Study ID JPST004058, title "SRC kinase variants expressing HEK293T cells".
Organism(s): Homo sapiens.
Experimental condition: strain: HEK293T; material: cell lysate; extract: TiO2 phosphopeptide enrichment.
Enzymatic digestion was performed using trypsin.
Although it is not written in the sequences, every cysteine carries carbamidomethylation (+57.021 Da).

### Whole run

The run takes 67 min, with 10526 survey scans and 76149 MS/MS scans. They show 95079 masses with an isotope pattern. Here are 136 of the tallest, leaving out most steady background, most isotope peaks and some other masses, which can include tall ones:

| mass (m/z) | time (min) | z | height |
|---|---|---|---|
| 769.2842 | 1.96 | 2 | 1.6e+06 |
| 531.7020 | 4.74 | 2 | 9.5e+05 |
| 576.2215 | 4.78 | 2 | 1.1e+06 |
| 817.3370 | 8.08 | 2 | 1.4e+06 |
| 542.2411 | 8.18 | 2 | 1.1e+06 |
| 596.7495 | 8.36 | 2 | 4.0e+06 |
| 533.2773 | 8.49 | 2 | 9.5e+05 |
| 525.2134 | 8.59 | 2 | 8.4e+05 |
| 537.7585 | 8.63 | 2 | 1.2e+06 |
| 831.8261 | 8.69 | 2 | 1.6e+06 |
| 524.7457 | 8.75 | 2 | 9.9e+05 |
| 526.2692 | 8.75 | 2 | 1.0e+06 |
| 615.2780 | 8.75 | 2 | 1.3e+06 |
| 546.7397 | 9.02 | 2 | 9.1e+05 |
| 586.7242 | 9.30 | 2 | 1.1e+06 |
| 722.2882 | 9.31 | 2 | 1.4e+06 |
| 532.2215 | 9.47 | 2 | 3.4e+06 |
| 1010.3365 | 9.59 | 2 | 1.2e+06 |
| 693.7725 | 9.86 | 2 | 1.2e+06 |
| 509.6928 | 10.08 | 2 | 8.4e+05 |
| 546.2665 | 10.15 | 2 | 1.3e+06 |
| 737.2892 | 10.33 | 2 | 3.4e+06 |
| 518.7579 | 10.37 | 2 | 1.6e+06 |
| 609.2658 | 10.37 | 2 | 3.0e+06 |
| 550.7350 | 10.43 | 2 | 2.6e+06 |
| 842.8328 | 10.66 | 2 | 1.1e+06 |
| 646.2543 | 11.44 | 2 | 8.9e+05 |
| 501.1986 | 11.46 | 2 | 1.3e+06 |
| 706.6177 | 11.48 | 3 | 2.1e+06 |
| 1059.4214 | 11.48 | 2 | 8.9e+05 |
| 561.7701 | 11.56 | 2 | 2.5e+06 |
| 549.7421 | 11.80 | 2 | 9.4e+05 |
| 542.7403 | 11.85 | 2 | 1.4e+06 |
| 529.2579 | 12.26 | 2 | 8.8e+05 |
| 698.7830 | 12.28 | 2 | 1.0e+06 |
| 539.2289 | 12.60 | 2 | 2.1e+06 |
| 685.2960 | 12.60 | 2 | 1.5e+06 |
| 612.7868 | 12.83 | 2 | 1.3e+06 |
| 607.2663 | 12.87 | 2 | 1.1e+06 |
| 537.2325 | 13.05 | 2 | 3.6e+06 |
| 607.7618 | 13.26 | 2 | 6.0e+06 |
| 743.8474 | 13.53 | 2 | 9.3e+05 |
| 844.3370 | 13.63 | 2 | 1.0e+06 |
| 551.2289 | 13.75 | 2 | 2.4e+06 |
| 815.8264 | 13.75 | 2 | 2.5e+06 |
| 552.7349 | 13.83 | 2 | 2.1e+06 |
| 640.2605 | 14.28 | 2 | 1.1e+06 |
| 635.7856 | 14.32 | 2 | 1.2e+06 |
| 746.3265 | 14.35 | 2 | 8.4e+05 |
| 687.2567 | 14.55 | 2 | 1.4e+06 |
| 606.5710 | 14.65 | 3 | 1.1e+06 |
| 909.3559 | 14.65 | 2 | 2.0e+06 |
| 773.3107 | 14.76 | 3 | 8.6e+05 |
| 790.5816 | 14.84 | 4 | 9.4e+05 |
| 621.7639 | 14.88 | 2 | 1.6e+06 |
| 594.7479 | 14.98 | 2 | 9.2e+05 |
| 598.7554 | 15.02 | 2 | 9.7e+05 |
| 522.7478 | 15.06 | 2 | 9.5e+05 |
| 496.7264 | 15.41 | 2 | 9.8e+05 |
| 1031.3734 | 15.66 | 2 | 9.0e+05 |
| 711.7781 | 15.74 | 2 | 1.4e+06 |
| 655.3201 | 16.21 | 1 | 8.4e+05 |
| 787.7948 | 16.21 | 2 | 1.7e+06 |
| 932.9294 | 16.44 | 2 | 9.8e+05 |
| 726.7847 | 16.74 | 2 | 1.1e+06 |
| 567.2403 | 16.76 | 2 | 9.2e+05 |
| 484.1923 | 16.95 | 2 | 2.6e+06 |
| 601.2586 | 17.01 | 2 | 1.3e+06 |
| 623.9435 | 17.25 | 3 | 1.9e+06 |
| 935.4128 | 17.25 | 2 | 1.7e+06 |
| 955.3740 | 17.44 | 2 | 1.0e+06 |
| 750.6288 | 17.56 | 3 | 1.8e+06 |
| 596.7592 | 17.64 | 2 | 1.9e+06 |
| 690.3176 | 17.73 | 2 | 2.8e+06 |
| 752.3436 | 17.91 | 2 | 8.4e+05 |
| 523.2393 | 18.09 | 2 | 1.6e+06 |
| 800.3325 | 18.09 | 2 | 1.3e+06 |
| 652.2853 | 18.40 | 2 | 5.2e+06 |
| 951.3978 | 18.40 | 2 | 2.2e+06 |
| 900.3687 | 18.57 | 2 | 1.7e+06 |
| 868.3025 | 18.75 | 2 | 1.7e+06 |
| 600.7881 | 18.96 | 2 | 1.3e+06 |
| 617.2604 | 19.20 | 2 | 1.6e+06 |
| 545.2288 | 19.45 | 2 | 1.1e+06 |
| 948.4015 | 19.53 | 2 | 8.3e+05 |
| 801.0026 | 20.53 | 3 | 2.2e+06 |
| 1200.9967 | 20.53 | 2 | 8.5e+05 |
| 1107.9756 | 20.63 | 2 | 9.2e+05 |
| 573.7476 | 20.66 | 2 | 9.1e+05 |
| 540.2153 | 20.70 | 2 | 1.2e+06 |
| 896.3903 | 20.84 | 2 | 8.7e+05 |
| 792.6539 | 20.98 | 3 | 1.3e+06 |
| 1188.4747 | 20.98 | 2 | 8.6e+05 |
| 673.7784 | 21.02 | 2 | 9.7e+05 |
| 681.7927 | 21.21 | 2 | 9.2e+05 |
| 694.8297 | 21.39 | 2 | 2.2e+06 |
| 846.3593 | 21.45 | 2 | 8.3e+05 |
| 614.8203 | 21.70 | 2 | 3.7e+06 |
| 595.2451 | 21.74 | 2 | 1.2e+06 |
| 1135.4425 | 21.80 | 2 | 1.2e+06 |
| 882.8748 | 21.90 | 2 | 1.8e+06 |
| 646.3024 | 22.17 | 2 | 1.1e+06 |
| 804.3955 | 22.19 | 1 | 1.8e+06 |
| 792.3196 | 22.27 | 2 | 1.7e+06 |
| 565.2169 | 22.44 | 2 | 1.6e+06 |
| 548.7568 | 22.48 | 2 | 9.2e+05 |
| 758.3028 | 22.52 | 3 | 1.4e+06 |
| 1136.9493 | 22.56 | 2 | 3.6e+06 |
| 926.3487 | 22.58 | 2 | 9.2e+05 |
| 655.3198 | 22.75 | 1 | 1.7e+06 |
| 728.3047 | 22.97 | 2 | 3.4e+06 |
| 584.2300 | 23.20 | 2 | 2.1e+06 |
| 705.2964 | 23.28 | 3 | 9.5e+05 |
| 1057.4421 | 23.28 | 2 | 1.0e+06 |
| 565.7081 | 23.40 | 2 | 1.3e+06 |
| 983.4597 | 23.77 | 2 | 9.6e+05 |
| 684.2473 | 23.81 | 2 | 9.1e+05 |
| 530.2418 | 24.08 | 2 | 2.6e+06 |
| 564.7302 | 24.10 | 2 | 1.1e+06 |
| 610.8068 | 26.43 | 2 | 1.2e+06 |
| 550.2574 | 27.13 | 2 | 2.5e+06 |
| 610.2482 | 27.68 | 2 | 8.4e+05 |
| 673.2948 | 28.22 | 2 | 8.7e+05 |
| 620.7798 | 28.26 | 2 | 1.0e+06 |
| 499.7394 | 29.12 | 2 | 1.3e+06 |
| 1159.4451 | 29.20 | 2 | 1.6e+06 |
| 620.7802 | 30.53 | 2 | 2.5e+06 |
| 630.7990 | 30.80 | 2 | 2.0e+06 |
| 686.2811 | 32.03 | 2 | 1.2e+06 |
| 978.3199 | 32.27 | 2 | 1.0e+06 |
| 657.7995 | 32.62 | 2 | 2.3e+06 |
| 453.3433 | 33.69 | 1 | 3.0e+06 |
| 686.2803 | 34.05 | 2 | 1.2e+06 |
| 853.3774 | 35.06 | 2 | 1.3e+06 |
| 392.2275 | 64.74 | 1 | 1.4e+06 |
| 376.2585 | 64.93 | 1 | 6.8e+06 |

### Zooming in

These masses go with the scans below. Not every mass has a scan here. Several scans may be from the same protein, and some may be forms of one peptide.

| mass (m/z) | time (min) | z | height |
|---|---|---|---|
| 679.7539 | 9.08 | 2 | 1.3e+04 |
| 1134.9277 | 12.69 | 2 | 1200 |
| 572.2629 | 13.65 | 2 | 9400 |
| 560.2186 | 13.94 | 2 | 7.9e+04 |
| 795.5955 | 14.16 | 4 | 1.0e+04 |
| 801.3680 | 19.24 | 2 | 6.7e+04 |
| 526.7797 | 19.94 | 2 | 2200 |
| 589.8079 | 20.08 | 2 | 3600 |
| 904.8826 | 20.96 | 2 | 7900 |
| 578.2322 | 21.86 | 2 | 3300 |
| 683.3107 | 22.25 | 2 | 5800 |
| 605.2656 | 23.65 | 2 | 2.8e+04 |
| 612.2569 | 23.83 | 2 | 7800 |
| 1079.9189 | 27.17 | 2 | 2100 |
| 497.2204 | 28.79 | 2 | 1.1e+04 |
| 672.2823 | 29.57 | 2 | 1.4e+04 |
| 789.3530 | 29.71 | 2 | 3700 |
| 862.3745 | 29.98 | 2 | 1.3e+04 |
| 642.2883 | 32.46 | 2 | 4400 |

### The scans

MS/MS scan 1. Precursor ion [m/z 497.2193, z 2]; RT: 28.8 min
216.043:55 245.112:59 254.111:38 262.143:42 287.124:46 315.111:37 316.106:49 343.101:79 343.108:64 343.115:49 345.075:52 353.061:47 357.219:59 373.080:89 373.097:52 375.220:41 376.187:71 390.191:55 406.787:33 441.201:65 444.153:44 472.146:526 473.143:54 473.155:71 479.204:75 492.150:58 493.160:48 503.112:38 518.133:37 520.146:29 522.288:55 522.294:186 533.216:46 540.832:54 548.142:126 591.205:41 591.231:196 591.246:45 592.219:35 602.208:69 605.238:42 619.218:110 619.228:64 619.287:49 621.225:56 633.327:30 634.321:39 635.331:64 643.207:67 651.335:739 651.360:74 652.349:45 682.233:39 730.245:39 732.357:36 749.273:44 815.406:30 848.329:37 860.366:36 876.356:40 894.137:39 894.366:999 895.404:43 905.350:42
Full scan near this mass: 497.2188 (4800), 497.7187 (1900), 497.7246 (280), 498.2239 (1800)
Proposed sequence: VY(ph)EFLDK
Confidence: secure
Source protein: 26S proteasome non-ATPase regulatory subunit 3 (PSMD3, O43242)
Matched peaks:
y6 894.366
y5 651.335
b3 472.146
y4 522.294
b4 619.218
Y(ph)E internal 373.080
FLD internal 376.187
b2 343.108
y2-NH3 245.112
y3-H2O 357.219
imm Y(ph) 216.043
a3 444.153
y2 262.143
y3 375.220
y6-H2O 876.356
a2 315.111
y5-H2O 633.327
Y(ph)EF internal 520.146

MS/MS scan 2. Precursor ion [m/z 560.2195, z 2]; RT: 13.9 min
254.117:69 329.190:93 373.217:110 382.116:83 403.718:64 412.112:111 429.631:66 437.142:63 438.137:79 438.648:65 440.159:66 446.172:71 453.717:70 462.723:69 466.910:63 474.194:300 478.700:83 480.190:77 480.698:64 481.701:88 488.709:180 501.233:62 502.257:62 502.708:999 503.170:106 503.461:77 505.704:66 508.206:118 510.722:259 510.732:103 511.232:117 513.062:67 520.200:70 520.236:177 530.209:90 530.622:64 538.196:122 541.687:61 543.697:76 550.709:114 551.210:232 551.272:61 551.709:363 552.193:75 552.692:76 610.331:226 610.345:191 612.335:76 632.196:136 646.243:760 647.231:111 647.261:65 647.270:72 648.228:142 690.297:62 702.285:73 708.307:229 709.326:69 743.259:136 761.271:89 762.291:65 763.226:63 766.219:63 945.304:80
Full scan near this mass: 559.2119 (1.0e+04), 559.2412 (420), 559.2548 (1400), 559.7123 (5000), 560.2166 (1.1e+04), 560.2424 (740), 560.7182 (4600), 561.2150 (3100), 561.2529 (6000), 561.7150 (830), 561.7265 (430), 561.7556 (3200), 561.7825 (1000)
Proposed sequence: DSRDPMY(ph)R
Confidence: secure
Source protein: Nuclear receptor coactivator 5 (NCOA5, Q9HCD5)
Matched peaks:
y7^2 502.708
y4 646.243
parent-NH3^2 551.709
b4 474.194
parent-H2O^2 551.210
y5-H2O 743.259
parent-H3PO4^2 511.232
y5 761.271
b7 945.304
b6 702.285

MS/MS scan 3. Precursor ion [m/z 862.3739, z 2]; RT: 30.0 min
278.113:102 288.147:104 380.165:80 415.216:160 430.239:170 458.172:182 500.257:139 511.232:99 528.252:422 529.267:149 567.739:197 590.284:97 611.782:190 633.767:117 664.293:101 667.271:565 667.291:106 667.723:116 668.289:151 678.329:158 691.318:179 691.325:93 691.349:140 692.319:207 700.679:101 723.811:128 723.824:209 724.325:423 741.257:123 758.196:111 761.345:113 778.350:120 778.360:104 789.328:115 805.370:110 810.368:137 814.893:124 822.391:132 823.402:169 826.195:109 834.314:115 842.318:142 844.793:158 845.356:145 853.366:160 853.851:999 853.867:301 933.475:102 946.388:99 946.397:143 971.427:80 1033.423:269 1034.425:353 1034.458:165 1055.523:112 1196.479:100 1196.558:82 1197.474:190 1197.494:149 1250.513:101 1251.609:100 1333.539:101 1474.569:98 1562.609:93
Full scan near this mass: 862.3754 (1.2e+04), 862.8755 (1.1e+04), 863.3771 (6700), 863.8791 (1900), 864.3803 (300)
Proposed sequence: NYLHYSLY(ph)DQAEK
Confidence: secure
Source protein: 26S proteasome non-ATPase regulatory subunit 3 (PSMD3, O43242)
Matched peaks:
parent-NH3^2 853.851
y10^2 667.271
b4 528.252
parent-H2O^2 isotope 853.867
y8 1033.423
y11^2 723.824
b8^2 567.739
b5 691.318
parent-H2O^2 853.366
a4 500.257
b6 778.350
b12^2 789.328
b2 278.113
y10 1333.539
y9 1196.479
b4-NH3 511.232
y7 946.388
y5 590.284

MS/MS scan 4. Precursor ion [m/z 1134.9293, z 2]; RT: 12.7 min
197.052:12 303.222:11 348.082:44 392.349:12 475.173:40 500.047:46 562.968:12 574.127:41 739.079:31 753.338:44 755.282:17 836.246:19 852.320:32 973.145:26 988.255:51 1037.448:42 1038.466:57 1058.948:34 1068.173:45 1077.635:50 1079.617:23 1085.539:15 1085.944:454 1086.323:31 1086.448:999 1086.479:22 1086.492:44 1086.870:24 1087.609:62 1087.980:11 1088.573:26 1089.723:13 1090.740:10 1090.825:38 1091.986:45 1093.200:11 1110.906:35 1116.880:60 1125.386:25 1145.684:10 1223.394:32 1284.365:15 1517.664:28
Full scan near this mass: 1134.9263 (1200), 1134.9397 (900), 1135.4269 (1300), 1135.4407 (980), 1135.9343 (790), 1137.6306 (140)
Proposed sequence: none found

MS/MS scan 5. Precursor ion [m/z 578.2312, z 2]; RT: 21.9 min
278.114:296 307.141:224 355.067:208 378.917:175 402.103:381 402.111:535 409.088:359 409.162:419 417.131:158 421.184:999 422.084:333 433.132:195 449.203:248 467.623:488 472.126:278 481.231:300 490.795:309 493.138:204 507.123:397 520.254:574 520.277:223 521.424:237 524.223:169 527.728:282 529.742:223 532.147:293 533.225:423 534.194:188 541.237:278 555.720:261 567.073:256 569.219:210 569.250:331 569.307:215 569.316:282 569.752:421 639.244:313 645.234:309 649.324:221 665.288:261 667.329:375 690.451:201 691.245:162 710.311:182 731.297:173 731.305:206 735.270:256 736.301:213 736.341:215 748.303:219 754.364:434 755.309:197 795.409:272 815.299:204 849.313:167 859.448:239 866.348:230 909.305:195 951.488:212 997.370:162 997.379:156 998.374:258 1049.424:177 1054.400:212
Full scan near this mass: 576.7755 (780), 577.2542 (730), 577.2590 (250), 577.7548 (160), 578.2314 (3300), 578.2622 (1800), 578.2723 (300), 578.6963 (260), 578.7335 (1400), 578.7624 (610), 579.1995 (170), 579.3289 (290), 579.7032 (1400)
Proposed sequence: TGY(ph)SFVNCK
Confidence: secure
Source protein: Elongation factor Ts, mitochondrial (TSFM, P43897)
Matched peaks:
y3 421.184
y4 520.254
b3 402.103
b6 735.270
y2 307.141
y6-H2O 736.341
y8 1054.400
parent-H2O^2 569.219
b7 849.313
y7 997.379

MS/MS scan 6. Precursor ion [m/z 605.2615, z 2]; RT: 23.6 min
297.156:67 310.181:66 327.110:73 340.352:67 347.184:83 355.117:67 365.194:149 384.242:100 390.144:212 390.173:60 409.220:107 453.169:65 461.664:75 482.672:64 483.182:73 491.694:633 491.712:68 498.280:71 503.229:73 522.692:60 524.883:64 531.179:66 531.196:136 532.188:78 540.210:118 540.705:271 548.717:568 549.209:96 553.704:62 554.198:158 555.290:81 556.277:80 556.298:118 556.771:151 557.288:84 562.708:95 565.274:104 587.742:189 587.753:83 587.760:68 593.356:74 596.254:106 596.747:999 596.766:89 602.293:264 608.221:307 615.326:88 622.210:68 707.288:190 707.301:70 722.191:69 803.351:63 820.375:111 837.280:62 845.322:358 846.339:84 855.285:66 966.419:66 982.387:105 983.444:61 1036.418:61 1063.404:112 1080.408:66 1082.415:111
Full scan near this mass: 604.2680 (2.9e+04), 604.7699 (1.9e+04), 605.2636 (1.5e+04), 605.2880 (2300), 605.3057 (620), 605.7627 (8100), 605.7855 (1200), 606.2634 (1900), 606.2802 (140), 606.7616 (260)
Proposed sequence: LNHY(ph)VLY(ph)K
Confidence: secure
Source protein: 26S proteasome non-ATPase regulatory subunit 3 (PSMD3, O43242)
Matched peaks:
parent-NH3^2 596.747
y6^2 491.694
y7^2 548.717
y5 845.322
b4 608.221
y4 602.293
y2 390.144
b5 707.288
b3 365.194
y7-NH3^2 540.210
b7 1063.404
b6 820.375
parent-H2O^2 596.254
y6 982.387
b3-H2O 347.184
parent-H3PO4^2 556.277
y3 503.229
y6-NH3^2 483.182
b6-NH3 803.351

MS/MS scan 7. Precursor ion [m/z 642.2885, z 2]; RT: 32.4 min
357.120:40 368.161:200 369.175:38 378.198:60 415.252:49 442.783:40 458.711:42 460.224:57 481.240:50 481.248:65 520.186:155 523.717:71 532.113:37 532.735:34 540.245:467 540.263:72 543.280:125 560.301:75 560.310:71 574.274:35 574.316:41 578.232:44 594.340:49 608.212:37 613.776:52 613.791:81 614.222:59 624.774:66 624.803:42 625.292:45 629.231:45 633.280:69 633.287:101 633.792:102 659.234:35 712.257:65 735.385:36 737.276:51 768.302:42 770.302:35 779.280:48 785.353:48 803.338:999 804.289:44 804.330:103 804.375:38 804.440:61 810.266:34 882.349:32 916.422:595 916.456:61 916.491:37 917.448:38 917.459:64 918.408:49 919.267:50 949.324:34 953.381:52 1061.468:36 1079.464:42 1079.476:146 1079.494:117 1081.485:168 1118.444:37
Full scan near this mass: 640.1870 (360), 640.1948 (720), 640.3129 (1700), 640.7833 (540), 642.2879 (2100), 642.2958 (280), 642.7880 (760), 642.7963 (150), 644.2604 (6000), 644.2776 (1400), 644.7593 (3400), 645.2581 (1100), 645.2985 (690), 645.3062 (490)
Proposed sequence: GFYIY(ph)QEGVK
Confidence: secure
Source protein: Trifunctional enzyme subunit alpha, mitochondrial (HADHA, P40939)
Matched peaks:
y6 803.338
y7 916.422
y8^2 540.245
b3 368.161
YIY(ph) internal 520.186
y8 1079.476
y5-NH3 543.280
parent-H2O^2 isotope 633.792
parent-H2O^2 633.287
y5 560.301
b4 481.248
IY(ph)QE internal 614.222
y9^2 613.776
y7^2 458.711
IY(ph) internal 357.120
y8-H2O 1061.468

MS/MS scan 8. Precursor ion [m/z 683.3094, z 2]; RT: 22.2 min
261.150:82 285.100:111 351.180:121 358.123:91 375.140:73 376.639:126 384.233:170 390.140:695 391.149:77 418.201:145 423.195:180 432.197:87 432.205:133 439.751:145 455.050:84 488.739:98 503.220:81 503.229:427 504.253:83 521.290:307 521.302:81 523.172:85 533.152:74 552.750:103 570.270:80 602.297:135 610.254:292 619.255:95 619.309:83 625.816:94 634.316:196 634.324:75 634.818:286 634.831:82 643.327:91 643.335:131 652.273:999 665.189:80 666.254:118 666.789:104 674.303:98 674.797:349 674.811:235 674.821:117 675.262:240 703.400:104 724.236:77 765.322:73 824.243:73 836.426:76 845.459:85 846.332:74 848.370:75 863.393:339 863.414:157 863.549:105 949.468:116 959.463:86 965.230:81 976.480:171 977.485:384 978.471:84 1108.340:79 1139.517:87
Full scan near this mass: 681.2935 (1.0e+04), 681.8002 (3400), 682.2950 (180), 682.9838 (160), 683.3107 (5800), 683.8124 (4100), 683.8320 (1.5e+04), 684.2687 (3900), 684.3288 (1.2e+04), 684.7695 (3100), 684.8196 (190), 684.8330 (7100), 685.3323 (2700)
Against scan 6, the neutral mass is about 156.10 Da heavier. Recurring here: that scan's y2, y3 and y4. Moved by the same mass: scan 6's b3 to 521.290 (b4 here), b5 to 863.393 (b6 here), b6 to 976.480 (b7 here).
Proposed sequence: RLNHY(ph)VLY(ph)K
Confidence: secure
Source protein: 26S proteasome non-ATPase regulatory subunit 3 (PSMD3, O43242)
Matched peaks:
y2 390.140
y3 503.229
parent-NH3^2 674.797
b6 863.393
b4 521.290
b8^2 610.254
b6-H2O^2 423.195
b7 976.480
b3 384.233
y4 602.297
b7^2 488.739
parent-H2O^2 674.303
b6^2 432.197
b7-NH3 959.463
b4^2 261.150
parent-H3PO4^2 isotope 634.831
parent-H3PO4^2 634.324

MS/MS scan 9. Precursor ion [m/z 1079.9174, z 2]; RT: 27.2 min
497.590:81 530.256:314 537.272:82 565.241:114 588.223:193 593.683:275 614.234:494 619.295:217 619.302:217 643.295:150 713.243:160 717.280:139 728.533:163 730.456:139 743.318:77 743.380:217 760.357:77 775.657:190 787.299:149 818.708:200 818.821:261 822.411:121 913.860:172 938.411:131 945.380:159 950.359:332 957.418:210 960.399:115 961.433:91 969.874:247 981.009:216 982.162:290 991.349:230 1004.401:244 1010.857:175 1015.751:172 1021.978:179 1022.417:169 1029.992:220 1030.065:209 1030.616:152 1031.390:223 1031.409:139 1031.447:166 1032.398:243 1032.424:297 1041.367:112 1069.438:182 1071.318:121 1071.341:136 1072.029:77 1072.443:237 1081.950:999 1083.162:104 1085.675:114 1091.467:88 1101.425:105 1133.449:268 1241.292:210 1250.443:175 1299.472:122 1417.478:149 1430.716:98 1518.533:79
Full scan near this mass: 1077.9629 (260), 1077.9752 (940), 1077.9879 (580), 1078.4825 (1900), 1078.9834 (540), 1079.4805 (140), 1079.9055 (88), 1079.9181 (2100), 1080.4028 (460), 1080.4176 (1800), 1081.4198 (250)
Proposed sequence: SMNPNVSMVS(ph)SASSS(ph)PSSSR
Confidence: outside chance
Could also be: SMNPNVSMVS(ph)SASSSPS(ph)SSR, outside chance; SMNPNVSMVS(ph)SASSSPSSS(ph)R, outside chance; SMNPNVSMVS(ph)SASSSPSS(ph)SR, outside chance
The site of the modification is ambiguous.
Source protein: DNA-binding protein SATB2 (SATB2, Q9UPW6), if the peptide is right
Matched peaks (top candidate):
y10 1032.398
y17^2 913.860
y9 945.380
b6 643.295
y7 787.299
y11-H3PO4 1101.425

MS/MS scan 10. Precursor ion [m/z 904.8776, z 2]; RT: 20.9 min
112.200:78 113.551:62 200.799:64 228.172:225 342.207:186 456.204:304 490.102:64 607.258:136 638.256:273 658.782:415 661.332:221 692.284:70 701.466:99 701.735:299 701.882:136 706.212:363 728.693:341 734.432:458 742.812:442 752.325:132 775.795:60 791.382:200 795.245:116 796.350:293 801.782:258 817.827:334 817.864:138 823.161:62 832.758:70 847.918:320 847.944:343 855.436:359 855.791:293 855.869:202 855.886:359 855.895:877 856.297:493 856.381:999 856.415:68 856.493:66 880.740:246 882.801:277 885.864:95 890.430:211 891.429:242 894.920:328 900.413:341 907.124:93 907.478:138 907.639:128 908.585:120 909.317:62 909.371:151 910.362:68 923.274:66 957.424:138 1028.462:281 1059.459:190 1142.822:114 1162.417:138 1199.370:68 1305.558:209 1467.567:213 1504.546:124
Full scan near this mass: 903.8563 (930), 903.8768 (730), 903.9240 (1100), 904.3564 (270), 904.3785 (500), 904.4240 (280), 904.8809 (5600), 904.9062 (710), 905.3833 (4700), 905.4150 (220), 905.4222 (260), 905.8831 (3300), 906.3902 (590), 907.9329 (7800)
Proposed sequence: ILDYSCS(ph)QDRDTQK
Confidence: uncertain
Could also be: ILDY(ph)SCSQDRDTQK, outside chance; ILDYS(ph)CSQDRDTQK, outside chance
The site of the modification is ambiguous.
Source protein: Ubiquitin carboxyl-terminal hydrolase 9X (USP9X, Q93008)
Matched peaks (top candidate):
parent-H3PO4^2 855.895
y12-H3PO4^2 742.812
y11 1467.567
y7 890.430
b3 342.207
b9 1162.417
b6 752.325

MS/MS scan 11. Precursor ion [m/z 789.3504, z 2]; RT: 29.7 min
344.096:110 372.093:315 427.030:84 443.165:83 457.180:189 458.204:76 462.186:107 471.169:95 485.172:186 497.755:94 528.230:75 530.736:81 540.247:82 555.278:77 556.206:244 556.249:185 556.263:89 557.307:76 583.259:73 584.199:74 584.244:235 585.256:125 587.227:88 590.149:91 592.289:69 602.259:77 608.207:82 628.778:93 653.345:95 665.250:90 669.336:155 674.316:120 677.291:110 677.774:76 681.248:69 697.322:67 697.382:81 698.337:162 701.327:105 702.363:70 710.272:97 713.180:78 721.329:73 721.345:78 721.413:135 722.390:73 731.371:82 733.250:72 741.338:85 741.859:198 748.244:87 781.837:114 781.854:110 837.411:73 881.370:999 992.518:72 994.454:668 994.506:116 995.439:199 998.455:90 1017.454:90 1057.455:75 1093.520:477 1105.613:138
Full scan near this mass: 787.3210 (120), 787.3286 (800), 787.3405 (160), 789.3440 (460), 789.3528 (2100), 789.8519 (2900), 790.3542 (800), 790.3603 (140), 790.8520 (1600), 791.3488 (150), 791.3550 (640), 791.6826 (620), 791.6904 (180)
Proposed sequence: Y(ph)GALVICETSEQK
Confidence: secure
Source protein: Elongation factor Ts, mitochondrial (TSFM, P43897)
Matched peaks:
y7 881.370
y8 994.454
y9 1093.520
b3 372.093
b5 584.244
a4 457.180
b4 485.172
a5 556.249
a6 669.336
a3 344.096
y6 721.329
y5 592.289
b6 697.322

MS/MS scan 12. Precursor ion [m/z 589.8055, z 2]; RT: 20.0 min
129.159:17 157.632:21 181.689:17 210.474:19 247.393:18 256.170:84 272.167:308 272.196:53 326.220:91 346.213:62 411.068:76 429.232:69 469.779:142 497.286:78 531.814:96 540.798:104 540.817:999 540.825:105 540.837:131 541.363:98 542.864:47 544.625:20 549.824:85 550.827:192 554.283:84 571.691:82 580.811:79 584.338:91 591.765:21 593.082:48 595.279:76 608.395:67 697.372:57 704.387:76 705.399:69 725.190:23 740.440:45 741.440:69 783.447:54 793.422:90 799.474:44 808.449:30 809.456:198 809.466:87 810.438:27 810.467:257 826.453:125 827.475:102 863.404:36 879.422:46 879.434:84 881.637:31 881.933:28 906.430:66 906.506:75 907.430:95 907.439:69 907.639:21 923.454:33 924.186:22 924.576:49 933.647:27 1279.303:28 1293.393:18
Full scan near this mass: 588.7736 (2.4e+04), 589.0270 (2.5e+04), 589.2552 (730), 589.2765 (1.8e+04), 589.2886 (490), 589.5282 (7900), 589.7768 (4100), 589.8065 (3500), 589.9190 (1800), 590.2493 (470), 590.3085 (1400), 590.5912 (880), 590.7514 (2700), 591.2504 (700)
Proposed sequence: AAISQLRS(ph)PR
Confidence: secure
Source protein: Serine/threonine-protein kinase OSR1 (OXSR1, O95747)
Matched peaks:
parent-H3PO4^2 540.817
y2 272.167
y8-H3PO4^2 469.779
b6 584.338
b8-H3PO4 809.466
b3 256.170
y9^2 554.283
parent-H2O^2 580.811
y4-H3PO4 497.286
y4 595.279
b9-H3PO4 906.506
b8 907.439
y7-NH3 906.430
b7 740.440
y7 923.454

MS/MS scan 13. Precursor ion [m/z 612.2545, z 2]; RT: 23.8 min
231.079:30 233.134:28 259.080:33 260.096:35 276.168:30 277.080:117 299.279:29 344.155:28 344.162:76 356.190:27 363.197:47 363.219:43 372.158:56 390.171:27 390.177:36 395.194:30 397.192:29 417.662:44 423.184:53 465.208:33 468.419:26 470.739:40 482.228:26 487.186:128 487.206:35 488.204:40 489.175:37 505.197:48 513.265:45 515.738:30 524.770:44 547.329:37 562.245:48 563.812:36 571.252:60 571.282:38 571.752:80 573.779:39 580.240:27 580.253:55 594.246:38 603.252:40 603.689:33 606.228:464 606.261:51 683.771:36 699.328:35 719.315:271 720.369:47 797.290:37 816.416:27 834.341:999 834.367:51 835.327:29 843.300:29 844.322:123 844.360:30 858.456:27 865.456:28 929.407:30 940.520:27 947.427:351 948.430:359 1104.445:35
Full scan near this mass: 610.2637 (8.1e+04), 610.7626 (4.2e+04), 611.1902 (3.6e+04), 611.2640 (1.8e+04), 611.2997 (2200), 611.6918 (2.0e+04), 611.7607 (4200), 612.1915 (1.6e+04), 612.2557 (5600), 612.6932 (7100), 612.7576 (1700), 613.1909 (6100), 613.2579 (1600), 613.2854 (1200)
Proposed sequence: EM(ox)IDIY(ph)STR
Confidence: secure
Source protein: 26S proteasome non-ATPase regulatory subunit 3 (PSMD3, O43242)
Matched peaks:
y6 834.341
y4 606.228
y7 isotope 948.430
y7 947.427
y5 719.315
b4-H2O 487.186
b2 277.080
b3-H2O 372.158
parent-CH4SO^2 580.253
b4 505.197
y3 363.197
parent-H2O^2 603.252
y7-H2O^2 465.208
y2 276.168
y7-H2O 929.407
b6-H2O 843.300
b3 390.171

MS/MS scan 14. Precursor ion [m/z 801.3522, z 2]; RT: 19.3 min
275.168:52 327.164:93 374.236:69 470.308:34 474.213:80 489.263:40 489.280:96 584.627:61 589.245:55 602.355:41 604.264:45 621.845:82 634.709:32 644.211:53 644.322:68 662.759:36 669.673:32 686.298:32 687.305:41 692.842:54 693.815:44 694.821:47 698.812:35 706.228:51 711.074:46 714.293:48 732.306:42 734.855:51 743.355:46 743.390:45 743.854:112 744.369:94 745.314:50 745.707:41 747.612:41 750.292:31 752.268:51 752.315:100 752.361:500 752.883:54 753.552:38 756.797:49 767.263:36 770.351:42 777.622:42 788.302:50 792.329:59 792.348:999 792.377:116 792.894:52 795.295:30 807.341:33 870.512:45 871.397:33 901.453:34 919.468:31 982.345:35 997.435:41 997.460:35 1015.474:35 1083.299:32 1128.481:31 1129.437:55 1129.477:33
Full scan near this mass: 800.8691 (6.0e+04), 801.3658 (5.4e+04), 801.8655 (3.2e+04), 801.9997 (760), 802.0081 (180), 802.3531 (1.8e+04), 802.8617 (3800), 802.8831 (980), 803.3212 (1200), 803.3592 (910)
Proposed sequence: ESKEEETS(ph)IDVAGK
Confidence: favoured
Could also be: ESKEEET(ph)SIDVAGK, outside chance
The site of the modification is ambiguous.
Source protein: Monocarboxylate transporter 1 (SLC16A1, P53985)
Matched peaks (top candidate):
parent-H2O^2 792.348
parent-H3PO4^2 752.361
y7-NH3 752.315
b3-H2O 327.164
b4 474.213
y4 374.236
y12-H3PO4^2 644.322
y3 275.168
b6-H2O 714.293
b6 732.306
y6 602.355
y5 489.263
b8-H2O 982.345
b9-H3PO4 1015.474
y9-H3PO4 901.453
y10 isotope 1129.477
y10 1128.481

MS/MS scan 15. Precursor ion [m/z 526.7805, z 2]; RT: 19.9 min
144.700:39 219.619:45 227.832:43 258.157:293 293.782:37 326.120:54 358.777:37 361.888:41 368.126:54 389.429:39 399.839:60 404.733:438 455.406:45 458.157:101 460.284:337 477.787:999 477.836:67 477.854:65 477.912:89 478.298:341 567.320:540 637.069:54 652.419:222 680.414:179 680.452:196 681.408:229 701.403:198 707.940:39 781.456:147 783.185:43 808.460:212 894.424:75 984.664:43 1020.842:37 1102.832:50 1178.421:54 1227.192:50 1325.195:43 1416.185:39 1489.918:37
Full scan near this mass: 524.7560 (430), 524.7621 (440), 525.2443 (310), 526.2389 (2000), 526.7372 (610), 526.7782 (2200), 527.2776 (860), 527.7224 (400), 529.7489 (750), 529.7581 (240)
Proposed sequence: unknown

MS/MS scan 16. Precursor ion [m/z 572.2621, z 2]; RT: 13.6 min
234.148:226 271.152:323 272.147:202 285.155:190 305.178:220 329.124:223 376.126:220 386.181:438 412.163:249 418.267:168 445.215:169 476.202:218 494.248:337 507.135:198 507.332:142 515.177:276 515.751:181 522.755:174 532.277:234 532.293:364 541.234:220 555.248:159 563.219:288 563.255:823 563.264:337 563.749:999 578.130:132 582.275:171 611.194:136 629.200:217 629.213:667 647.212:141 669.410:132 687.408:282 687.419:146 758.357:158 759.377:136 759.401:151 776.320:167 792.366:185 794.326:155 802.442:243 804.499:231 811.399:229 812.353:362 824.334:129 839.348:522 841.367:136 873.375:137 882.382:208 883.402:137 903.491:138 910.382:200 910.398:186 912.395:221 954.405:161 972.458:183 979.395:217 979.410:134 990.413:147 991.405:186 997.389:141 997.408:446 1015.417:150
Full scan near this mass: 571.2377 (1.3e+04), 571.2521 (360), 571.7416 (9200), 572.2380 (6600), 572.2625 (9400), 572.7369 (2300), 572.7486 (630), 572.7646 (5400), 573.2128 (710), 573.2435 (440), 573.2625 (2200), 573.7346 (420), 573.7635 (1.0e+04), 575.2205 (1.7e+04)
Proposed sequence: NRDY(ph)PLASK
Confidence: secure
Source protein: Inosine-5'-monophosphate dehydrogenase 2 (IMPDH2, P12268) (or a close relative)
Matched peaks:
parent-NH3^2 563.749
parent-H2O^2 563.255
b4 629.213
b6 839.348
b8 997.408
b3 386.181
b2 271.152
y2 234.148
y3 305.178
b7 910.382
y4 418.267
y6 758.357
y7 873.375
b4-H2O 611.194
b8-H2O 979.410

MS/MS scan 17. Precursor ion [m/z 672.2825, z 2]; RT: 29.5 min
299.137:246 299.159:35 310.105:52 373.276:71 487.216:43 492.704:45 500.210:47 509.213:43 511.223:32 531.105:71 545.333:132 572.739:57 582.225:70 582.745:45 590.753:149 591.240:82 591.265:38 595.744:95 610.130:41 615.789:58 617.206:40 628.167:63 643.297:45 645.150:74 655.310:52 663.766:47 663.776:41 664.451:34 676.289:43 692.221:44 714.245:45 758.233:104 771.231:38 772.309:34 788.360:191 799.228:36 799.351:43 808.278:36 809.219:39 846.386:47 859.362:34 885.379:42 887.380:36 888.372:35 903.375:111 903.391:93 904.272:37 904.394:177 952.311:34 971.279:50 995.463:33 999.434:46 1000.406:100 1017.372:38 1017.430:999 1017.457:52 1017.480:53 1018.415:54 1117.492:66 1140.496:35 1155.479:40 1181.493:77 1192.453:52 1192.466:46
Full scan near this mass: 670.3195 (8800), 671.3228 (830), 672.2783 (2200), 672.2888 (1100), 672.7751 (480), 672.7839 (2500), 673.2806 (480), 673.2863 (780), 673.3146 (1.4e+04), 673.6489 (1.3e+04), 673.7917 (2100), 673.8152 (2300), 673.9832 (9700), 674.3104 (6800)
Proposed sequence: YYNDY(ph)GDIIK
Confidence: secure
Source protein: Cohesin subunit SA-2 (STAG2, Q8N3U4) (or a close relative)
Matched peaks:
y8 1017.430
a2 299.137
y6 788.360
y9^2 590.753
y5 545.333
y8-NH3 1000.406
y7 903.391
y3 373.276
y9-NH3^2 582.225
b7 971.279
y8-H2O^2 500.210
parent-NH3^2 663.766
y8-H2O 999.434
y8^2 509.213
y7-H2O 885.379
b5 799.228

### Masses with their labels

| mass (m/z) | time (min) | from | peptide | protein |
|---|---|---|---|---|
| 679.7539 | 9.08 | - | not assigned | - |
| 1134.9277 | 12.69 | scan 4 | not assigned | - |
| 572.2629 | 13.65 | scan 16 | NRDY(ph)PLASK | IMPDH2 (or a close relative) |
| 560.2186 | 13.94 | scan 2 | DSRDPMY(ph)R | NCOA5 |
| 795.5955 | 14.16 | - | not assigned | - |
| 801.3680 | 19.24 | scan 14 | ESKEEETS(ph)IDVAGK (site uncertain) | SLC16A1 |
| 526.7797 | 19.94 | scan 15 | not assigned | - |
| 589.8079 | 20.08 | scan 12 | AAISQLRS(ph)PR | OXSR1 |
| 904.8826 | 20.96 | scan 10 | ILDYSCS(ph)QDRDTQK (site uncertain) | USP9X |
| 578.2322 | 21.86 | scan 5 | TGY(ph)SFVNCK | TSFM |
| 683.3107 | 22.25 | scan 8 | RLNHY(ph)VLY(ph)K | PSMD3 |
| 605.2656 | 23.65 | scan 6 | LNHY(ph)VLY(ph)K | PSMD3 |
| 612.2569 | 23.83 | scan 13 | EM(ox)IDIY(ph)STR | PSMD3 |
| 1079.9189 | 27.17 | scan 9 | SMNPNVSMVS(ph)SASSS(ph)PSSSR (only a guess) | SATB2, if the peptide is right |
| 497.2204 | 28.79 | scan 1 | VY(ph)EFLDK | PSMD3 |
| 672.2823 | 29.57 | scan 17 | YYNDY(ph)GDIIK | STAG2 (or a close relative) |
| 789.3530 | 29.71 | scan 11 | Y(ph)GALVICETSEQK | TSFM |
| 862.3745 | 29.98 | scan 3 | NYLHYSLY(ph)DQAEK | PSMD3 |
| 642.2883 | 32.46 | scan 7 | GFYIY(ph)QEGVK | HADHA |

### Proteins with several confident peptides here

- Scans 1, 3, 6, 8 and 13: 5 peptides of 26S proteasome non-ATPase regulatory subunit 3 (PSMD3, O43242). These scans cover residues 107-115, 217-223, 257-269 and 462-470 of its 534 residues.
- Scans 5 and 11: 2 peptides of Elongation factor Ts, mitochondrial (TSFM, P43897). These scans cover residues 57-65 and 234-246 of its 325 residues.